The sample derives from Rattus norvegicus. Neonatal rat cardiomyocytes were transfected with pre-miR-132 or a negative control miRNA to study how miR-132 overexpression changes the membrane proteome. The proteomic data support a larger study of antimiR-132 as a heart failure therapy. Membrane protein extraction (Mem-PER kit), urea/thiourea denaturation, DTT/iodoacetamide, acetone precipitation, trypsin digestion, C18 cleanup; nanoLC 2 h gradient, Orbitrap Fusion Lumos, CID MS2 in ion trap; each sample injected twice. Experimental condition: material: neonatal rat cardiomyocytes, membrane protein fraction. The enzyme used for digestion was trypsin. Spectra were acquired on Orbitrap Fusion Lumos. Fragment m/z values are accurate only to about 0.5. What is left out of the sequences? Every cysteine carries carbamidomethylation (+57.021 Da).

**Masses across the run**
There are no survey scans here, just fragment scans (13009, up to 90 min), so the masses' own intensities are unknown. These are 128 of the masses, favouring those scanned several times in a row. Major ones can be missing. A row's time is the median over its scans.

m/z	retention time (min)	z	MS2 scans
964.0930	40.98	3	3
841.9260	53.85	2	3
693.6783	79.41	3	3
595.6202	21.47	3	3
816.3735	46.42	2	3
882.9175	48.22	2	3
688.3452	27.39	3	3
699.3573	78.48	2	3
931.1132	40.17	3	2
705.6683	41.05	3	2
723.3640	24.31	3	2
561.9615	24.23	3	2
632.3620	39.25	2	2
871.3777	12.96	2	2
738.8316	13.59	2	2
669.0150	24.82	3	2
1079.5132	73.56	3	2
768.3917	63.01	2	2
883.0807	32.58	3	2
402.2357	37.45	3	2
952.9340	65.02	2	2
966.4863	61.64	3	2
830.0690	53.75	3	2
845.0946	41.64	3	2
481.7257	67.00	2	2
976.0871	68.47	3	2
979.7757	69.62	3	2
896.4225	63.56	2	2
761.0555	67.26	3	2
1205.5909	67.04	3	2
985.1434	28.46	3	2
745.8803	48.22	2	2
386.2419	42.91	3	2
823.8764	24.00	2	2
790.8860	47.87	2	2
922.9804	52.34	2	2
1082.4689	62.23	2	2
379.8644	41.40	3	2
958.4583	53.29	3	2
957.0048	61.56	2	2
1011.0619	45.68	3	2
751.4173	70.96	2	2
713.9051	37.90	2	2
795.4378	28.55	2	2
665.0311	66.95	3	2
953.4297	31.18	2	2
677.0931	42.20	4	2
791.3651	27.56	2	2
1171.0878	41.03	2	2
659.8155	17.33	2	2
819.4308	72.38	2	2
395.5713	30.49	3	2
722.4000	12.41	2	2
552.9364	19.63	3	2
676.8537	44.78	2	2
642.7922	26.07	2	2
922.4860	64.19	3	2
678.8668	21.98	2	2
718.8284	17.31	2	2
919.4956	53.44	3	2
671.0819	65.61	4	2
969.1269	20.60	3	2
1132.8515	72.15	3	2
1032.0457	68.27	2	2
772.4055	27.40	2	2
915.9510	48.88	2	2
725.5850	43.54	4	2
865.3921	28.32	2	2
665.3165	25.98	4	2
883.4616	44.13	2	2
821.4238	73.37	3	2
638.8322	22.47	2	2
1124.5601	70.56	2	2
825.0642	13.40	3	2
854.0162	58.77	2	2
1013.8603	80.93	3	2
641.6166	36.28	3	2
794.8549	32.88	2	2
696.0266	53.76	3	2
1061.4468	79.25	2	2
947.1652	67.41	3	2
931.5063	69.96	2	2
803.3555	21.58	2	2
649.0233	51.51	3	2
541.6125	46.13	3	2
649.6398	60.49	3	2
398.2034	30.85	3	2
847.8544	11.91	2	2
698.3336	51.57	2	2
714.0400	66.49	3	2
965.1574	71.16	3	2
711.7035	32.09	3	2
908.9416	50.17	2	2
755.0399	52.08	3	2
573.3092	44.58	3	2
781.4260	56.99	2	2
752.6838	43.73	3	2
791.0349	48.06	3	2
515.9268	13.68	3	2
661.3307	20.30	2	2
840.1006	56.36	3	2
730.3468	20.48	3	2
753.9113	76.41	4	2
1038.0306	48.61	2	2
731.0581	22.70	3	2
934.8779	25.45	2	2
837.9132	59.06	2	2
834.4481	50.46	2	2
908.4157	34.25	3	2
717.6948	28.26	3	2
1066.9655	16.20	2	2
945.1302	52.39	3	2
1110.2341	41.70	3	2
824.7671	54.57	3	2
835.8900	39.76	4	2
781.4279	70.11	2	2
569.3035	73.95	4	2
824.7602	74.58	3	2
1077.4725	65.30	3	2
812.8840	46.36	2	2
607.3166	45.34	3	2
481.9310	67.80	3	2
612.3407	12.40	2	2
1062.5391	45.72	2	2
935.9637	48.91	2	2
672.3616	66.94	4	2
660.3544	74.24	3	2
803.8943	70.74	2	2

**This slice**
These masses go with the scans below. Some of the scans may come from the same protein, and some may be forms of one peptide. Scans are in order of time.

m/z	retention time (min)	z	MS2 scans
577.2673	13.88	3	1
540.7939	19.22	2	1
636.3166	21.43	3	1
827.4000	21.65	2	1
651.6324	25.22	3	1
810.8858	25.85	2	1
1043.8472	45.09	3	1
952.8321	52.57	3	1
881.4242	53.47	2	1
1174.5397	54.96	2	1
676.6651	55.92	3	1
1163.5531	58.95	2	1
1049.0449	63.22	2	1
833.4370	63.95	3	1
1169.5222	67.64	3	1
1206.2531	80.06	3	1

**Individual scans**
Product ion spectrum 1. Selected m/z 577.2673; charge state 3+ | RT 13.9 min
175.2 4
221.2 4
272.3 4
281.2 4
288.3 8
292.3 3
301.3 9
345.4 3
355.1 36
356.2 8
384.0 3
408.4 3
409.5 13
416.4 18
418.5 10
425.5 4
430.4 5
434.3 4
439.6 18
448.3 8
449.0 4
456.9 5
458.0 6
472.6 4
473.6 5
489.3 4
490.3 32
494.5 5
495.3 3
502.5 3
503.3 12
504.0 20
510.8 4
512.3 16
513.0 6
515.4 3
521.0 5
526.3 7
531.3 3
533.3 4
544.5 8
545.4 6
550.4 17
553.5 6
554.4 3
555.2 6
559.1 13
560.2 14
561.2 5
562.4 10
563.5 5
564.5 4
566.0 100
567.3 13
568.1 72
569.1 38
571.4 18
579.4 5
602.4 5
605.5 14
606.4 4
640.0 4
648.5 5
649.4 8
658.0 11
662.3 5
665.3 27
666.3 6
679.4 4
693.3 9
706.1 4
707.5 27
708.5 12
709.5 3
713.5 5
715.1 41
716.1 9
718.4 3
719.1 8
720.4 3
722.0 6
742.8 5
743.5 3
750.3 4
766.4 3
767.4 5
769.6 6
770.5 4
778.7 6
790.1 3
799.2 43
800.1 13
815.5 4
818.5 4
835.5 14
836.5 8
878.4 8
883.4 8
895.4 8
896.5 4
Matched peaks:
y1 +R 175.2
y2 +L 288.3
y3 +Q 416.4
y4 +Y 579.4
y5 +Q 707.5
y6 +Q 835.5
y6²⁺ 418.5
b7 767.4
b8 +Q 895.4
b9²⁺ +Q 512.3
b11²⁺ +QY 658.0
y4-NH3 562.4
b6-NH3 693.3
b9-H2O²⁺ 503.3
precursor-H2O³⁺ 571.4
y4-NH3 M+1 563.5
y6 M+1 836.5
b8 M+1 896.5
Assignment: QADHEEGQQQYQLR
Confidence in the match: 99%
Not ruled out: none
Source protein: Golgi integral membrane protein 4 (Golim4, Q5BJK8)

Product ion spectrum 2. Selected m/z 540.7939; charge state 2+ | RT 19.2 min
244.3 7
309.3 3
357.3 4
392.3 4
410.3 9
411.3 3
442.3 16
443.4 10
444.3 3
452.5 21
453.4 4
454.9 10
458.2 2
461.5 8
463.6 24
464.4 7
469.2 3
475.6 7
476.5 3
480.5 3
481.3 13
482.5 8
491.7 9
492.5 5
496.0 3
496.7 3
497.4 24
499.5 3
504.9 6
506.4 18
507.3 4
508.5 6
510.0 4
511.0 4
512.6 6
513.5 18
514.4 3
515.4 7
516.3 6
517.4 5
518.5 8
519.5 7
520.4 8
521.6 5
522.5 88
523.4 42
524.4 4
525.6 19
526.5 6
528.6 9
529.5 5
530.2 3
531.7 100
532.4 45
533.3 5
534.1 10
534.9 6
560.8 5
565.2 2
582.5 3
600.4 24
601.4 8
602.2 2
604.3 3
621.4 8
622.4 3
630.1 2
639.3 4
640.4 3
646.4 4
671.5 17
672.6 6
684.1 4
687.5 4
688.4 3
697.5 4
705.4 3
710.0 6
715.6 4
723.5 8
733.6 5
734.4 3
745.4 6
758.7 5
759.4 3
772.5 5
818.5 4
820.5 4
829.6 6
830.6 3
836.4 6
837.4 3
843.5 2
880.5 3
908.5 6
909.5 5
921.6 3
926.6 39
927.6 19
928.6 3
Matched peaks:
y4 442.3
y6 +GT 600.4
y7 +A 671.5
y8 +T 772.5
y9 +G 829.6
y10 +P 926.6
b4 309.3
b5 +T 410.3
b6 +A 481.3
b8 +GT 639.3
y10-H2O 908.5
y10-H2O²⁺ 454.9
b5-H2O 392.3
b8-H2O 621.4
precursor-H2O²⁺ 531.7
b5 M+1 411.3
y6 M+1 601.4
b8-H2O M+1 622.4
y7 M+1 672.6
y9 M+1 830.6
y10 M+1 927.6
Assignment: GPPGTAGTPGLR
Confidence in the match: 99%
Not ruled out: none
Source protein: Collagen alpha-1(III) chain (Col3a1, P13941)

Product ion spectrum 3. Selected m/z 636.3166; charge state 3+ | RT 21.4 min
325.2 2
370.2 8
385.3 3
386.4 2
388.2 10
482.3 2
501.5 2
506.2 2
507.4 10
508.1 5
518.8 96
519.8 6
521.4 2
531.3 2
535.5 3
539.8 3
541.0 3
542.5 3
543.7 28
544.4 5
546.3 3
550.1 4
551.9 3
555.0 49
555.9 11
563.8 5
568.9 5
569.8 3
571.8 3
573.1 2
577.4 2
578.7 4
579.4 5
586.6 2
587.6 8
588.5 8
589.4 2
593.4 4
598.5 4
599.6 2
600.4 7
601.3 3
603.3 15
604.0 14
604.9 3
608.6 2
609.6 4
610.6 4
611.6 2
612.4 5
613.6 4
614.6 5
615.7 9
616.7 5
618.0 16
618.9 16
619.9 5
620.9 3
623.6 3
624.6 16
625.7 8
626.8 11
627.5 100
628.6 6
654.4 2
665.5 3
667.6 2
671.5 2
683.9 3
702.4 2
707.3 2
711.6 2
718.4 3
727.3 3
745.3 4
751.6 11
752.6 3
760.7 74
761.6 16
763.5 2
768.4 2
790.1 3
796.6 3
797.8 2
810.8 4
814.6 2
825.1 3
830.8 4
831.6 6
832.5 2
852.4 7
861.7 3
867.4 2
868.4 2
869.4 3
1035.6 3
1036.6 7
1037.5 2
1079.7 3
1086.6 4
Matched peaks:
y6 600.4
y16²⁺ 760.7
y16³⁺ 507.4
b5 388.2
y16-H2O²⁺ 751.6
b5-H2O 370.2
b14²⁺ or y13²⁺ 618.9
y6 M+1 601.3
Assignment: GDSGAPGERGPPGTAGTPGLR
Confidence in the match: 98%
Not ruled out: none
Source protein: Collagen alpha-1(III) chain (Col3a1, P13941)

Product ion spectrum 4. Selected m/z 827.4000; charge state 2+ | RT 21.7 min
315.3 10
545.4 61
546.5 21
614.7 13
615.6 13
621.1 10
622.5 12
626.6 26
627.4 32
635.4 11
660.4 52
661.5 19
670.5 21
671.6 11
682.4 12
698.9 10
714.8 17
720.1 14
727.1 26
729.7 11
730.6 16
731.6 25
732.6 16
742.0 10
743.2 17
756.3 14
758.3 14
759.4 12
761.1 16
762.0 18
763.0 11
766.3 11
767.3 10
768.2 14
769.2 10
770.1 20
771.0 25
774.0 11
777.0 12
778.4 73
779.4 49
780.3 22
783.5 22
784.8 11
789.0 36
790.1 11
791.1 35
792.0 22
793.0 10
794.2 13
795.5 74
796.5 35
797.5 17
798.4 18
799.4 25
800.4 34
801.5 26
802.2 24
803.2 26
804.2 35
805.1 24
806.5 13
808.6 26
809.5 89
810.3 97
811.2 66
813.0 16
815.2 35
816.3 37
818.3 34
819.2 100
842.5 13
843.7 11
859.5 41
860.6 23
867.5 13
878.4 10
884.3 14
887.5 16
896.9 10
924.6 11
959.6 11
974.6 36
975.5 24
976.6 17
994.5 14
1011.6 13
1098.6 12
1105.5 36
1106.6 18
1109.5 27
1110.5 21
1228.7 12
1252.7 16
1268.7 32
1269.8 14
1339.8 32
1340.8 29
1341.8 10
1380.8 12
Matched peaks:
y5 545.4
y6 +N[+0.9840] 660.4
y7 +A 731.6
y8 +Q 859.5
y9 +D 974.6
y10 +M 1105.5
y11 +Y 1268.7
y12 +A 1339.8
y12²⁺ 670.5
y13²⁺ +I 727.1
b3 +NSI 315.3
b7 795.5
b9 +QA 994.5
b10 +N[+0.9840] 1109.5
y8-NH3 842.5
precursor-H2O²⁺ 818.3
y5 M+1 546.5
y6 M+1 661.5
y7 M+1 732.6
b7 M+1 796.5
y8 M+1 860.6
y9 M+1 975.5
y10 M+1 1106.6
b10 M+1 1110.5
y11 M+1 1269.8
y12 M+1 1340.8
Assignment: NSIAYMDQAN[+0.9840]GNVKK
Confidence in the match: 95%
Not ruled out: none
Source protein: Collagen alpha-1(III) chain (Col3a1, P13941)

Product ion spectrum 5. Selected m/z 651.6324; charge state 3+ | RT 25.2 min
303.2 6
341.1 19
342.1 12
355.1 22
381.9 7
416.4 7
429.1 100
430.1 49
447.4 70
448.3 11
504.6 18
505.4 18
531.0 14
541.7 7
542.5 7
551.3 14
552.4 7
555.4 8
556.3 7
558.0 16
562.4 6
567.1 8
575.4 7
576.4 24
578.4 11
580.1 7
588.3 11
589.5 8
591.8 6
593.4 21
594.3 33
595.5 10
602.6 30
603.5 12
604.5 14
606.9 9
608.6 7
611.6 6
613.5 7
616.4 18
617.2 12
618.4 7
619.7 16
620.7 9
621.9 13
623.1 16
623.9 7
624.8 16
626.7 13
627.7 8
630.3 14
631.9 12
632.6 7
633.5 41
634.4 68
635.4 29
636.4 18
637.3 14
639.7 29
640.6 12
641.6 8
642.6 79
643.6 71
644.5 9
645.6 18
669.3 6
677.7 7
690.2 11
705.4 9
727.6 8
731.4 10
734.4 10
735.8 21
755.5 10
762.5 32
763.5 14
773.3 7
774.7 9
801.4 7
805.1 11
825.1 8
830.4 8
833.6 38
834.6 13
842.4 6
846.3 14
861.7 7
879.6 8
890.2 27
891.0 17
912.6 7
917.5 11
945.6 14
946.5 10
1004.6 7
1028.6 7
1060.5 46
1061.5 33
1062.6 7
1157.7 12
Matched peaks:
y2 +KR 303.2
y4 +CL 576.4
y5 +E 705.4
y6 +G 762.5
y6²⁺ 381.9
y7²⁺ +M 447.4
y9²⁺ +DD 562.4
y12²⁺ +RDD 755.5
y13²⁺ +V 805.1
y14²⁺ +G 833.6
b8 830.4
b9 +D 945.6
b10 +D 1060.5
b10²⁺ 531.0
b12²⁺ +MG 624.8
y15²⁺ or b16²⁺ 890.2
y6 M+1 763.5
b9 M+1 946.5
b10 M+1 1061.5
Assignment: SSLGVRDDDDMGECLKR
Confidence in the match: 99%
Not ruled out: none
Source protein: Immunity-related GTPase family M protein (Irgm, Q6AYC2)

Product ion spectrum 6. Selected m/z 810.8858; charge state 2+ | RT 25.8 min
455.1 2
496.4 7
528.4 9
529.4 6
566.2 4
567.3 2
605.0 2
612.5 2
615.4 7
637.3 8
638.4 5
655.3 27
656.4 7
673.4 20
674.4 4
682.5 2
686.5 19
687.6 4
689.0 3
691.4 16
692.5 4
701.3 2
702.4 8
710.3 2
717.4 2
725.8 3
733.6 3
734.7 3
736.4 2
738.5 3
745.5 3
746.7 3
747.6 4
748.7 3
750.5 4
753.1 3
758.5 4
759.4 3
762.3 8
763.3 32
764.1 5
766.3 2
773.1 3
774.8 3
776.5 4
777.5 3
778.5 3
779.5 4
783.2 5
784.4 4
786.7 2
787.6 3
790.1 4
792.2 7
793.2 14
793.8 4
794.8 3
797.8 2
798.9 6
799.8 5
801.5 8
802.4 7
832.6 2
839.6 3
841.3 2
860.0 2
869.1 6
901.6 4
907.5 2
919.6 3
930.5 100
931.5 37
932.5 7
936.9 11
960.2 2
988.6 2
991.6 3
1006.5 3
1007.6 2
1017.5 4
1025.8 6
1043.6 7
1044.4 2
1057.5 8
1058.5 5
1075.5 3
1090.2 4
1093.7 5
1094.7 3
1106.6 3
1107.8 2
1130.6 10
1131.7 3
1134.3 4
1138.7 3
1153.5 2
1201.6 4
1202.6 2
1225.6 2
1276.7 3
Matched peaks:
y4 528.4
y5 +S 615.4
y6 +S 702.4
y8 +PM 930.5
y9 +L 1043.6
y10 +S 1130.6
y11 +A 1201.6
b8 691.4
b10 +PM 919.6
b11 +S 1006.5
y13-H2O²⁺ 686.5
b8-H2O 673.4
b12-H2O 1075.5
b8-H2O M+1 674.4
b8 M+1 692.5
y8 M+1 931.5
b11 M+1 1007.6
y9 M+1 1044.4
y10 M+1 1131.7
y11 M+1 1202.6
Assignment: GSSSTASLPMSSPQQR
Confidence in the match: 99%
Not ruled out: none
Source protein: Popeye domain-containing protein 1 (Popdc1, Q3BCU4)

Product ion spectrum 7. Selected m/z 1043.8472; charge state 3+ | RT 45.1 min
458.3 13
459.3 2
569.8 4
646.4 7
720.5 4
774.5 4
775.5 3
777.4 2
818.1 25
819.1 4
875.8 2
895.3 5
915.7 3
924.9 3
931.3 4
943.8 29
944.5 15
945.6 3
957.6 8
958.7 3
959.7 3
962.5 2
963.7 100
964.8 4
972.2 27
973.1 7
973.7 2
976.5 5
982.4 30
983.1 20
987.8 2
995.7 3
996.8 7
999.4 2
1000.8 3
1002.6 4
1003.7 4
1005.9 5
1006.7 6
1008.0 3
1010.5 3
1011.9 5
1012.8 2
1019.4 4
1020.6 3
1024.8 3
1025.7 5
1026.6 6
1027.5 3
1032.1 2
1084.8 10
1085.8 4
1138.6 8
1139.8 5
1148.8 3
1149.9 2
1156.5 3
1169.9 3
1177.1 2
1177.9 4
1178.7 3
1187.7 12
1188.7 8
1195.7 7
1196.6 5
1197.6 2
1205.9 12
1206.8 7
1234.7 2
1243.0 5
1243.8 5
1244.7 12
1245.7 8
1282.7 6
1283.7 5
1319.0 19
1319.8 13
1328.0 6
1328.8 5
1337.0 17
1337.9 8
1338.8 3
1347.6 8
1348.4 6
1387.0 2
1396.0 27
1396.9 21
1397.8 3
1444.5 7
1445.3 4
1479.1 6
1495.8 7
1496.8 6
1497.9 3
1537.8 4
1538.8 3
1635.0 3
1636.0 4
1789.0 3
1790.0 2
Matched peaks:
y4 458.3
y6 +GM 646.4
y7 +Q 774.5
y11 1138.6
y12 +G 1195.7
y13 +S 1282.7
y16 +PGT 1537.8
y17 +P 1635.0
y17²⁺ 818.1
y19 +PG 1789.0
y20²⁺ +P 943.8
y21²⁺ +G 972.2
y25²⁺ 1148.8
y27²⁺ +GG 1205.9
y29²⁺ +PE 1319.0
y30²⁺ +G 1347.6
y31²⁺ +P 1396.0
y33³⁺ +GP 982.4
b9 720.5
b10 +G 777.4
b12 +GK 962.5
b15 +GPA 1187.7
b16 +G 1244.7
b19 +PPG 1495.8
b32²⁺ 1337.0
y24²⁺ or b27-H2O²⁺ 1084.8
y4 M+1 459.3
y7 M+1 775.5
y11 M+1 1139.8
b15 M+1 1188.7
b16 M+1 1245.7
y13 M+1 1283.7
b19 M+1 1496.8
y16 M+1 1538.8
y17 M+1 1636.0
y19 M+1 1790.0
Assignment: GGAGPPGPEGGKGPAGPPGPPGTSGPPGLQGMPGER
Confidence in the match: 99%
Not ruled out: none
Source protein: Collagen alpha-1(III) chain (Col3a1, P13941)

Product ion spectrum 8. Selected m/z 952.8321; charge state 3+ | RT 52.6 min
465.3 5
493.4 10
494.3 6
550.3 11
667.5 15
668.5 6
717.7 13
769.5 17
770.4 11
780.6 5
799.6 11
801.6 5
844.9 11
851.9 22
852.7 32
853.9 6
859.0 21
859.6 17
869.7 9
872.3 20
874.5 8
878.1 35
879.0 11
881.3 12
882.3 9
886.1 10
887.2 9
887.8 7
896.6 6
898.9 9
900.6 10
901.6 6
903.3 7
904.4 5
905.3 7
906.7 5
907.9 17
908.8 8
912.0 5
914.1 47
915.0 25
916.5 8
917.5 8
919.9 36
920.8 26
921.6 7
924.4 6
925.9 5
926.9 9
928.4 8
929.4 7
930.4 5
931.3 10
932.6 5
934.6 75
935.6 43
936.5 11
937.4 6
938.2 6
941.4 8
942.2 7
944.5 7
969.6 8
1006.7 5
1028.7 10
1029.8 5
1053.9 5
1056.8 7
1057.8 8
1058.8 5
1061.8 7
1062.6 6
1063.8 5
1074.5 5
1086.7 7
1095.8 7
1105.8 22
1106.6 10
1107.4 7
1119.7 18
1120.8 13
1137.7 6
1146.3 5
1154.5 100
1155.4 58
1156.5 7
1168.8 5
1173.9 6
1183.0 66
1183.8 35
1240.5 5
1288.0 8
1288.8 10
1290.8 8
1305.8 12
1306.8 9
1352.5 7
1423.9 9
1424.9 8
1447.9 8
Matched peaks:
y7 667.5
y8 +L 780.6
y10 +PG 934.6
y13 +GGA 1119.7
y15 +GE 1305.8
y16²⁺ +K 717.7
y19²⁺ +PGD 851.9
y21²⁺ +GQ 944.5
y23²⁺ +PA 1028.7
y25²⁺ +PG 1105.8
y27²⁺ +GP 1183.0
y29³⁺ +PI 859.0
y30³⁺ +G 878.1
b6 493.4
b7 +G 550.3
b10 +PPG 801.6
b12 +PA 969.6
b17 1423.9
b20²⁺ +KGE 869.7
b22²⁺ +GG 926.9
y15-NH3 1288.8
y26²⁺ or b14 1154.5
y7 M+1 668.5
y10 M+1 935.6
y13 M+1 1120.8
y15 M+1 1306.8
b17 M+1 1424.9
Assignment: GPAGPIGPPGPAGQPGDKGEGGAPGLPGIAGPR
Confidence in the match: 99%
Not ruled out: none
Source protein: Collagen alpha-1(III) chain (Col3a1, P13941)

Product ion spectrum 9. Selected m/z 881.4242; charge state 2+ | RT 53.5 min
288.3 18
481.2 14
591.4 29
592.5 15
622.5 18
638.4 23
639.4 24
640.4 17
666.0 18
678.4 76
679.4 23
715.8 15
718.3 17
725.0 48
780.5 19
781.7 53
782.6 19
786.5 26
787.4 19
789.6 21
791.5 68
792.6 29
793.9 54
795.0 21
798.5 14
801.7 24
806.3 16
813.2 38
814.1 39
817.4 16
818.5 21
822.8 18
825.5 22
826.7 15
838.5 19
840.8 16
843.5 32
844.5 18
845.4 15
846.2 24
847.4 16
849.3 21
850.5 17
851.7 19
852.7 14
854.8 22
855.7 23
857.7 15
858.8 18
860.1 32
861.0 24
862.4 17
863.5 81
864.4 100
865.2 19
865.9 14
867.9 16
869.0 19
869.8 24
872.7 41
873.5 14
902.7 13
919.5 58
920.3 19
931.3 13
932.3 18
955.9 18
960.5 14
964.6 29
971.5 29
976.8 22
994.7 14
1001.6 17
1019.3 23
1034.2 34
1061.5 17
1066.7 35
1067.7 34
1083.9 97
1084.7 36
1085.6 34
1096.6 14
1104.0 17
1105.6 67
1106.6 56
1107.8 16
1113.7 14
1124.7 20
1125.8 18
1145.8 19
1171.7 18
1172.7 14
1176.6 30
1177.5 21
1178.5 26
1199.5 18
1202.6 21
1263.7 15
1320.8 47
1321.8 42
Matched peaks:
y5 591.4
y6 +S 678.4
y7 +L 791.5
y8 +Q 919.5
y9 +W 1105.6
y10 +A 1176.6
y11 +S 1263.7
y12 +G 1320.8
y13²⁺ +Q 725.0
y14²⁺ +L 781.7
b8 843.5
b9 +Q 971.5
b11 +LS 1171.7
b7-H2O 639.4
b8-H2O 825.5
b10-H2O 1066.7
precursor-H2O²⁺ 872.7
y6 M+1 679.4
y7 M+1 792.6
b8-H2O M+1 826.7
b8 M+1 844.5
y8 M+1 920.3
y9 M+1 1106.6
b11 M+1 1172.7
y10 M+1 1177.5
y12 M+1 1321.8
Assignment: EALQGSAWQLSSDDVR
Confidence in the match: 99%
Not ruled out: none
Source protein: LAS1-like, ribosome biogenesis factor (Las1l, A0A096MJM8)

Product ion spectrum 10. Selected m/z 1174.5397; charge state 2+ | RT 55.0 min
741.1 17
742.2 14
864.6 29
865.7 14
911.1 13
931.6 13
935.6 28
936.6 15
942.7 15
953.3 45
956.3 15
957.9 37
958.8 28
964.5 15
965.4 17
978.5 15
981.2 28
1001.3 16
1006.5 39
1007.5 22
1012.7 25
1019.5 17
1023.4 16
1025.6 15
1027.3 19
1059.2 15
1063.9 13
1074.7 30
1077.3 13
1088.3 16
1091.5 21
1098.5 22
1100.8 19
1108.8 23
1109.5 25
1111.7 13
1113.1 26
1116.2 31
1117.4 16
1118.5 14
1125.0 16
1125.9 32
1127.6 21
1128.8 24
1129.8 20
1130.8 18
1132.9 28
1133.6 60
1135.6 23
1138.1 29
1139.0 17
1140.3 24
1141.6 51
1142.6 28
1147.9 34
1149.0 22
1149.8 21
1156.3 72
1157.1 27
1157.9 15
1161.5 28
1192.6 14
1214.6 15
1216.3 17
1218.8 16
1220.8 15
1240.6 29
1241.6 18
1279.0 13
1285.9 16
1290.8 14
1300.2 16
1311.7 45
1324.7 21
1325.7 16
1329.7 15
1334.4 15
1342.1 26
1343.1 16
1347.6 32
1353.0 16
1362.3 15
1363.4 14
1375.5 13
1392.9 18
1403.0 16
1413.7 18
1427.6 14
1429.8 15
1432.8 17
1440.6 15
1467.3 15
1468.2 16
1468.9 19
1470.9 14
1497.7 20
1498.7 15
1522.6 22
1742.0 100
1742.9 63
Matched peaks:
y8 864.6
y9 +A 935.6
y10 +A 1006.5
y12 +AY 1240.6
y13 +A 1311.7
y14 +E 1440.6
y15 +G 1497.7
y17 +PF 1742.0
y18²⁺ +Y 953.3
b10 1108.8
b13 +AYA 1413.7
b9-H2O 1019.5
b10-NH3 1091.5
b11-H2O 1161.5
b12-H2O 1324.7
y8 M+1 865.7
y9 M+1 936.6
y10 M+1 1007.5
y12 M+1 1241.6
y15 M+1 1498.7
y17 M+1 1742.9
Assignment: TVDQYPFGEAAYAADQTGTSQK
Confidence in the match: 90%
Not ruled out: none
Source protein: UPF0669 protein C6orf120 homolog (Q6AY64)

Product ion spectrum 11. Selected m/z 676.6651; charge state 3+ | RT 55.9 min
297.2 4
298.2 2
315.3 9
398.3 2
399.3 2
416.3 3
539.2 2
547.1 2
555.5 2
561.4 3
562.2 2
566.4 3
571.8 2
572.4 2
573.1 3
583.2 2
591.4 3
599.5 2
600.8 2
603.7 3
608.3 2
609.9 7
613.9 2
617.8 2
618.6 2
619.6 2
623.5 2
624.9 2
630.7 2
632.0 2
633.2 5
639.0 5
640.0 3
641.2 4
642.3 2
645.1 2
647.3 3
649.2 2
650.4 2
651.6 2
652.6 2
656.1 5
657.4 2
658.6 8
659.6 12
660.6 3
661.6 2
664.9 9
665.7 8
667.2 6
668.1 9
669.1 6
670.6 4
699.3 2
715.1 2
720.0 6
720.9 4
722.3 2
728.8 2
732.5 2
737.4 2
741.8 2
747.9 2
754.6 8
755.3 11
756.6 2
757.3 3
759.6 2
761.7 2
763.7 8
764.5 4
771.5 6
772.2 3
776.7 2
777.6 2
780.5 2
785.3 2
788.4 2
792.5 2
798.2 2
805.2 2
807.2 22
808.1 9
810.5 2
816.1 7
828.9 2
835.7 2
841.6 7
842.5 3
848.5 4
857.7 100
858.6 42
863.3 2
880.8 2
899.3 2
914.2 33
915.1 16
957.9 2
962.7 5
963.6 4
Matched peaks:
y13²⁺ 763.7
y14²⁺ +S 807.2
y15²⁺ +T 857.7
y16²⁺ +I 914.2
b3 +NSI 315.3
b4 +T 416.3
y13-H2O²⁺ 754.6
Assignment: NSITSSSDIEDGLHHFLR
Confidence in the match: 99%
Not ruled out: none
Source protein: Popeye domain-containing protein 1 (Popdc1, Q3BCU4)

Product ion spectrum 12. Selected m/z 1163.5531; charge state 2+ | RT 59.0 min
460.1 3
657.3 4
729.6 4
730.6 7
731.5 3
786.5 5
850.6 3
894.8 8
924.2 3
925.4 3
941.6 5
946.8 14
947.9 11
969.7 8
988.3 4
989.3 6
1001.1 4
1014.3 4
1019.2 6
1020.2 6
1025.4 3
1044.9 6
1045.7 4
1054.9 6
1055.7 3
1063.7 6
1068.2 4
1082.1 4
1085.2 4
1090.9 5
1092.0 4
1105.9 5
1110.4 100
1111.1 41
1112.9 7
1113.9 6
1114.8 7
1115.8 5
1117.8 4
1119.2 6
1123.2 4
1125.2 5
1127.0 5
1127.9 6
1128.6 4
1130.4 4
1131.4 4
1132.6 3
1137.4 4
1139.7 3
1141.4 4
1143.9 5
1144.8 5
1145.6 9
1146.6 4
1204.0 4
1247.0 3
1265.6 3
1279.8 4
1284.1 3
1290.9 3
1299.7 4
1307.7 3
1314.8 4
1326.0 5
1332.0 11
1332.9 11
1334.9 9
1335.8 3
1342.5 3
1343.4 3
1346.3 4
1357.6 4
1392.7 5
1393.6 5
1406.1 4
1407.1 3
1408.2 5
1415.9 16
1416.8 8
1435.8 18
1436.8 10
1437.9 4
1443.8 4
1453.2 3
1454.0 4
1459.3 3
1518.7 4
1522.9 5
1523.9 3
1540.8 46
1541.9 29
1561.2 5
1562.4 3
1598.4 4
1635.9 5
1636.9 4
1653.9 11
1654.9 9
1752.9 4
Matched peaks:
y8 941.6
y11 +MEI 1314.8
y12 +E 1443.8
y13 +P 1540.8
y14 +L 1653.9
y15 +V 1752.9
y17²⁺ +GQ 969.7
y13 M+1 1541.9
y14 M+1 1654.9
Assignment: VCEGQVLPEMEIHLQTDAEK
Confidence in the match: 99%
Not ruled out: none
Source protein: Heat shock protein 75 kDa, mitochondrial (Trap1, Q5XHZ0)

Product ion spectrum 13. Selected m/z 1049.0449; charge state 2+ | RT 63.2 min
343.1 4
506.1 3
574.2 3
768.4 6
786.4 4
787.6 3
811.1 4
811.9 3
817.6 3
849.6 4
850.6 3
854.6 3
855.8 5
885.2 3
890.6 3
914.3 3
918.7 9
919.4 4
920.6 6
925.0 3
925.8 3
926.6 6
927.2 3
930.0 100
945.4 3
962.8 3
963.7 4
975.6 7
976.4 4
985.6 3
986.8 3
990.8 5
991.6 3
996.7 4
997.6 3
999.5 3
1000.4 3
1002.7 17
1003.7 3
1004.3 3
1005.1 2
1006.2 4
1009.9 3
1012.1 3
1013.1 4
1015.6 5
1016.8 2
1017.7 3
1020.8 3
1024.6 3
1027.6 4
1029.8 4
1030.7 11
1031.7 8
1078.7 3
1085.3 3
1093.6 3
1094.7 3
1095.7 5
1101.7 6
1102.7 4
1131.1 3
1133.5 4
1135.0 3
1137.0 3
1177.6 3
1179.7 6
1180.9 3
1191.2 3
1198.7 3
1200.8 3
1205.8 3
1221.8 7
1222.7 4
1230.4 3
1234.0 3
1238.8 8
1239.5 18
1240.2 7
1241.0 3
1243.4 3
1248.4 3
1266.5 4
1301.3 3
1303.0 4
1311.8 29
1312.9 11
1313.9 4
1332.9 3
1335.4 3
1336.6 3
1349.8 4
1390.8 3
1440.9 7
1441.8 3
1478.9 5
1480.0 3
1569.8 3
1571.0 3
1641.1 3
Matched peaks:
y7 817.6
y9 +GQ 1002.7
y10 +V 1101.7
y12 +PI 1311.8
y13 +E 1440.9
b8 786.4
b10 +PI 996.7
b11 +V 1095.7
y9-NH3 985.6
b8-H2O 768.4
b11-NH3 1078.7
y9 M+1 1003.7
y10 M+1 1102.7
y12 M+1 1312.9
y13 M+1 1441.8
Assignment: ATVGQAEEPIVGQAEETVLR
Confidence in the match: 99%
Not ruled out: none
Source protein: A-kinase anchor protein 5 (Akap5, P24587)

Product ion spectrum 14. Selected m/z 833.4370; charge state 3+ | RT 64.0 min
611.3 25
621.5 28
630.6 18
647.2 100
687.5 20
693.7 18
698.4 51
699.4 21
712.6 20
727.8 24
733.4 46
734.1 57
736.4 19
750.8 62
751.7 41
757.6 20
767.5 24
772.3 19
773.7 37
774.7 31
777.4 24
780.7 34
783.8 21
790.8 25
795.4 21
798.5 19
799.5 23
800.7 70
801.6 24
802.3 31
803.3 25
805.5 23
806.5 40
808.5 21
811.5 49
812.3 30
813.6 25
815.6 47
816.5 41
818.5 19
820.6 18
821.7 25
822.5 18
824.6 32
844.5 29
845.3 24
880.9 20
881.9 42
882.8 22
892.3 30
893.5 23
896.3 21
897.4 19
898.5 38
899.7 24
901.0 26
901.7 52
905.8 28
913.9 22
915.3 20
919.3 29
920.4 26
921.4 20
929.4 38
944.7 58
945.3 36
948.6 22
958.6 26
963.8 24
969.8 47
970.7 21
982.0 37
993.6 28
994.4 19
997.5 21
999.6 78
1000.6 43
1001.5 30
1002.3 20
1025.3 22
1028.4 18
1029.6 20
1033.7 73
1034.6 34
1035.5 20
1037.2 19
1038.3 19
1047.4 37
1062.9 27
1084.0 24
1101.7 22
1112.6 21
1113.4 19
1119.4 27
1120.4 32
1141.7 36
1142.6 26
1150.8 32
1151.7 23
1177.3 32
Matched peaks:
y5 611.3
y6 +S 698.4
y7 +L 811.5
y8 +S 898.5
y9 +T 999.6
y10 +L 1112.6
y14²⁺ 733.4
b9 1033.7
b14²⁺ 750.8
b16²⁺ +TS 844.5
b18²⁺ +LS 944.7
b21²⁺ +DYA 1119.4
y6 M+1 699.4
y7 M+1 812.3
y8 M+1 899.7
y9 M+1 1000.6
b9 M+1 1034.6
Assignment: LLRYESSALPAGQLTSLSDYASR
Confidence in the match: 99%
Not ruled out: none
Source protein: Heat shock protein 75 kDa, mitochondrial (Trap1, Q5XHZ0)

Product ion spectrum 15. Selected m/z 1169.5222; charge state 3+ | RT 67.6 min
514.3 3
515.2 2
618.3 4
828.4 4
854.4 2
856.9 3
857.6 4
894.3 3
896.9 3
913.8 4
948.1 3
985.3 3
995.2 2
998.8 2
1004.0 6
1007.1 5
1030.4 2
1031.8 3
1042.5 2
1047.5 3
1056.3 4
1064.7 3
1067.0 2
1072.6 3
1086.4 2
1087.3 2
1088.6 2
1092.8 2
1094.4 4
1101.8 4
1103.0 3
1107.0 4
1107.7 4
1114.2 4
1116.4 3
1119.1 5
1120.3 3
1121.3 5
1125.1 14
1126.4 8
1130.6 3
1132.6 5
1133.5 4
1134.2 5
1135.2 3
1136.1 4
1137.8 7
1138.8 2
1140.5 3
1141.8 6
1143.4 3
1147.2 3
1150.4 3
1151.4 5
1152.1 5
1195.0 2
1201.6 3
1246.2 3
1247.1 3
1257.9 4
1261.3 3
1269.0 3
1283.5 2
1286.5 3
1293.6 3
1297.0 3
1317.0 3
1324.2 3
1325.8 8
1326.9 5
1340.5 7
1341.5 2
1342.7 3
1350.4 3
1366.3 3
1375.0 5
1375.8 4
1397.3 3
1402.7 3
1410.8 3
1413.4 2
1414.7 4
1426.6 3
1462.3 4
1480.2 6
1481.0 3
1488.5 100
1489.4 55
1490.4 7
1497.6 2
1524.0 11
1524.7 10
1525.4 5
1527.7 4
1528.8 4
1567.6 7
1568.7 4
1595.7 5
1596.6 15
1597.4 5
Matched peaks:
y12 1527.7
y22²⁺ 1325.8
y25²⁺ +PEV 1488.5
y26²⁺ +A 1524.0
a15 1524.7
y12 M+1 1528.8
Assignment: MGQGSAPEVNFTFEGEIGKNPDEEDNTFYQR
Confidence in the match: 98%
Not ruled out: none
Source protein: Latexin (Lxn, Q64361)

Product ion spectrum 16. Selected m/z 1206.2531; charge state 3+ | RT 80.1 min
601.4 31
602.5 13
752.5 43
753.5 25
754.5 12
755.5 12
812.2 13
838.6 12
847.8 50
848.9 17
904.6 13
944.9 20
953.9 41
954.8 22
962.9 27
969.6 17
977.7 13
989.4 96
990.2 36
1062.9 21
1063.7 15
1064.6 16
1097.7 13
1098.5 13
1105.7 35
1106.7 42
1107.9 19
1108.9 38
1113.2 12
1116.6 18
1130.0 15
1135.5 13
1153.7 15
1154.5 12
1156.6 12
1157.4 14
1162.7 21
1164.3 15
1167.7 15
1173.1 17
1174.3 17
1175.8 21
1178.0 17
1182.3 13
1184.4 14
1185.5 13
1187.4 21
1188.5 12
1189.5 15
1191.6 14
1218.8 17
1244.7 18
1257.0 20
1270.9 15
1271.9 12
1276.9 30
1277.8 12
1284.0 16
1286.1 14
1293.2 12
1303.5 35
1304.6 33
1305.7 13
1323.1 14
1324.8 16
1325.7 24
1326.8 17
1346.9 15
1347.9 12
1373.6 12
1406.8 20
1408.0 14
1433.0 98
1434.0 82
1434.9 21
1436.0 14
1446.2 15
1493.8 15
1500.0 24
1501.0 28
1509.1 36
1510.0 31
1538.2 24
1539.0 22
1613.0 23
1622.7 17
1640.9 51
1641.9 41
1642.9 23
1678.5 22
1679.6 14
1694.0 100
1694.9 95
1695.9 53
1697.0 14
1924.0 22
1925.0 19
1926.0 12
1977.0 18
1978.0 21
Matched peaks:
y5 601.4
y10 1105.7
y11 +I 1218.8
y12 +Q 1346.9
y13²⁺ +Y 755.5
y15 +PS 1694.0
y15²⁺ 847.8
y18²⁺ +PSV 989.4
y19²⁺ +F 1062.9
y24²⁺ 1324.8
b9 969.6
b13 1406.8
b14 +S 1493.8
b15 +F 1640.9
b18 +PSV 1924.0
b18²⁺ 962.9
b23²⁺ 1257.0
b28²⁺ 1509.1
b31²⁺ +PEI 1678.5
b28-H2O²⁺ 1500.0
b30-H2O²⁺ or a15 1613.0
y5 M+1 602.5
y12 M+1 1347.9
b13 M+1 1408.0
b15 M+1 1641.9
y15 M+1 1694.9
b18 M+1 1925.0
Assignment: MPETSTHNAPLNLSFPSVPSYQIGCSSLPEISR
Confidence in the match: 90%
Not ruled out: none
Source protein: Immunity-related GTPase family M protein (Irgm, Q6AYC2)

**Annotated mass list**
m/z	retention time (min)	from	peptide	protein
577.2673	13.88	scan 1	QADHEEGQQQYQLR	Golim4
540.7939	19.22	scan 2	GPPGTAGTPGLR	Col3a1
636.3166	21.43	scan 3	GDSGAPGERGPPGTAGTPGLR	Col3a1
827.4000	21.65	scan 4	NSIAYMDQAN[+0.9840]GNVKK	Col3a1
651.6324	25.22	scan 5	SSLGVRDDDDMGECLKR	Irgm
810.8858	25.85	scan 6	GSSSTASLPMSSPQQR	Popdc1
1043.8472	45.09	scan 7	GGAGPPGPEGGKGPAGPPGPPGTSGPPGLQGMPGER	Col3a1
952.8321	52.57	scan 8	GPAGPIGPPGPAGQPGDKGEGGAPGLPGIAGPR	Col3a1
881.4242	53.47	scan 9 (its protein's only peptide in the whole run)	EALQGSAWQLSSDDVR	Las1l (rests on one peptide)
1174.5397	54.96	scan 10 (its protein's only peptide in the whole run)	TVDQYPFGEAAYAADQTGTSQK	UPF0669 protein C6orf120 homolog (Q6AY64) (rests on one peptide)
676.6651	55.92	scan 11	NSITSSSDIEDGLHHFLR	Popdc1
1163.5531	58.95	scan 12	VCEGQVLPEMEIHLQTDAEK	Trap1
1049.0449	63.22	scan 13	ATVGQAEEPIVGQAEETVLR	Akap5
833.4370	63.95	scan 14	LLRYESSALPAGQLTSLSDYASR	Trap1
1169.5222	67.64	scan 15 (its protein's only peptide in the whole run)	MGQGSAPEVNFTFEGEIGKNPDEEDNTFYQR	Lxn (rests on one peptide)
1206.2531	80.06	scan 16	MPETSTHNAPLNLSFPSVPSYQIGCSSLPEISR	Irgm

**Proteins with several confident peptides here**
- Scans 2, 3, 4, 7 and 8: 5 peptides of Collagen alpha-1(III) chain (Col3a1, P13941). These scans cover residues 674-730, 761-793 and 1371-1385 of its 1463 residues.
- Scans 5 and 16: 2 peptides of Immunity-related GTPase family M protein (Irgm, Q6AYC2). These scans cover residues 17-49 and 292-308 of its 411 residues.
- Scans 6 and 11: 2 peptides of Popeye domain-containing protein 1 (Popdc1, Q3BCU4). These scans cover residues 294-327 of its 356 residues.
- Scans 12 and 14: 2 peptides of Heat shock protein 75 kDa, mitochondrial (Trap1, Q5XHZ0). These scans cover residues 134-153 and 469-491 of its 706 residues.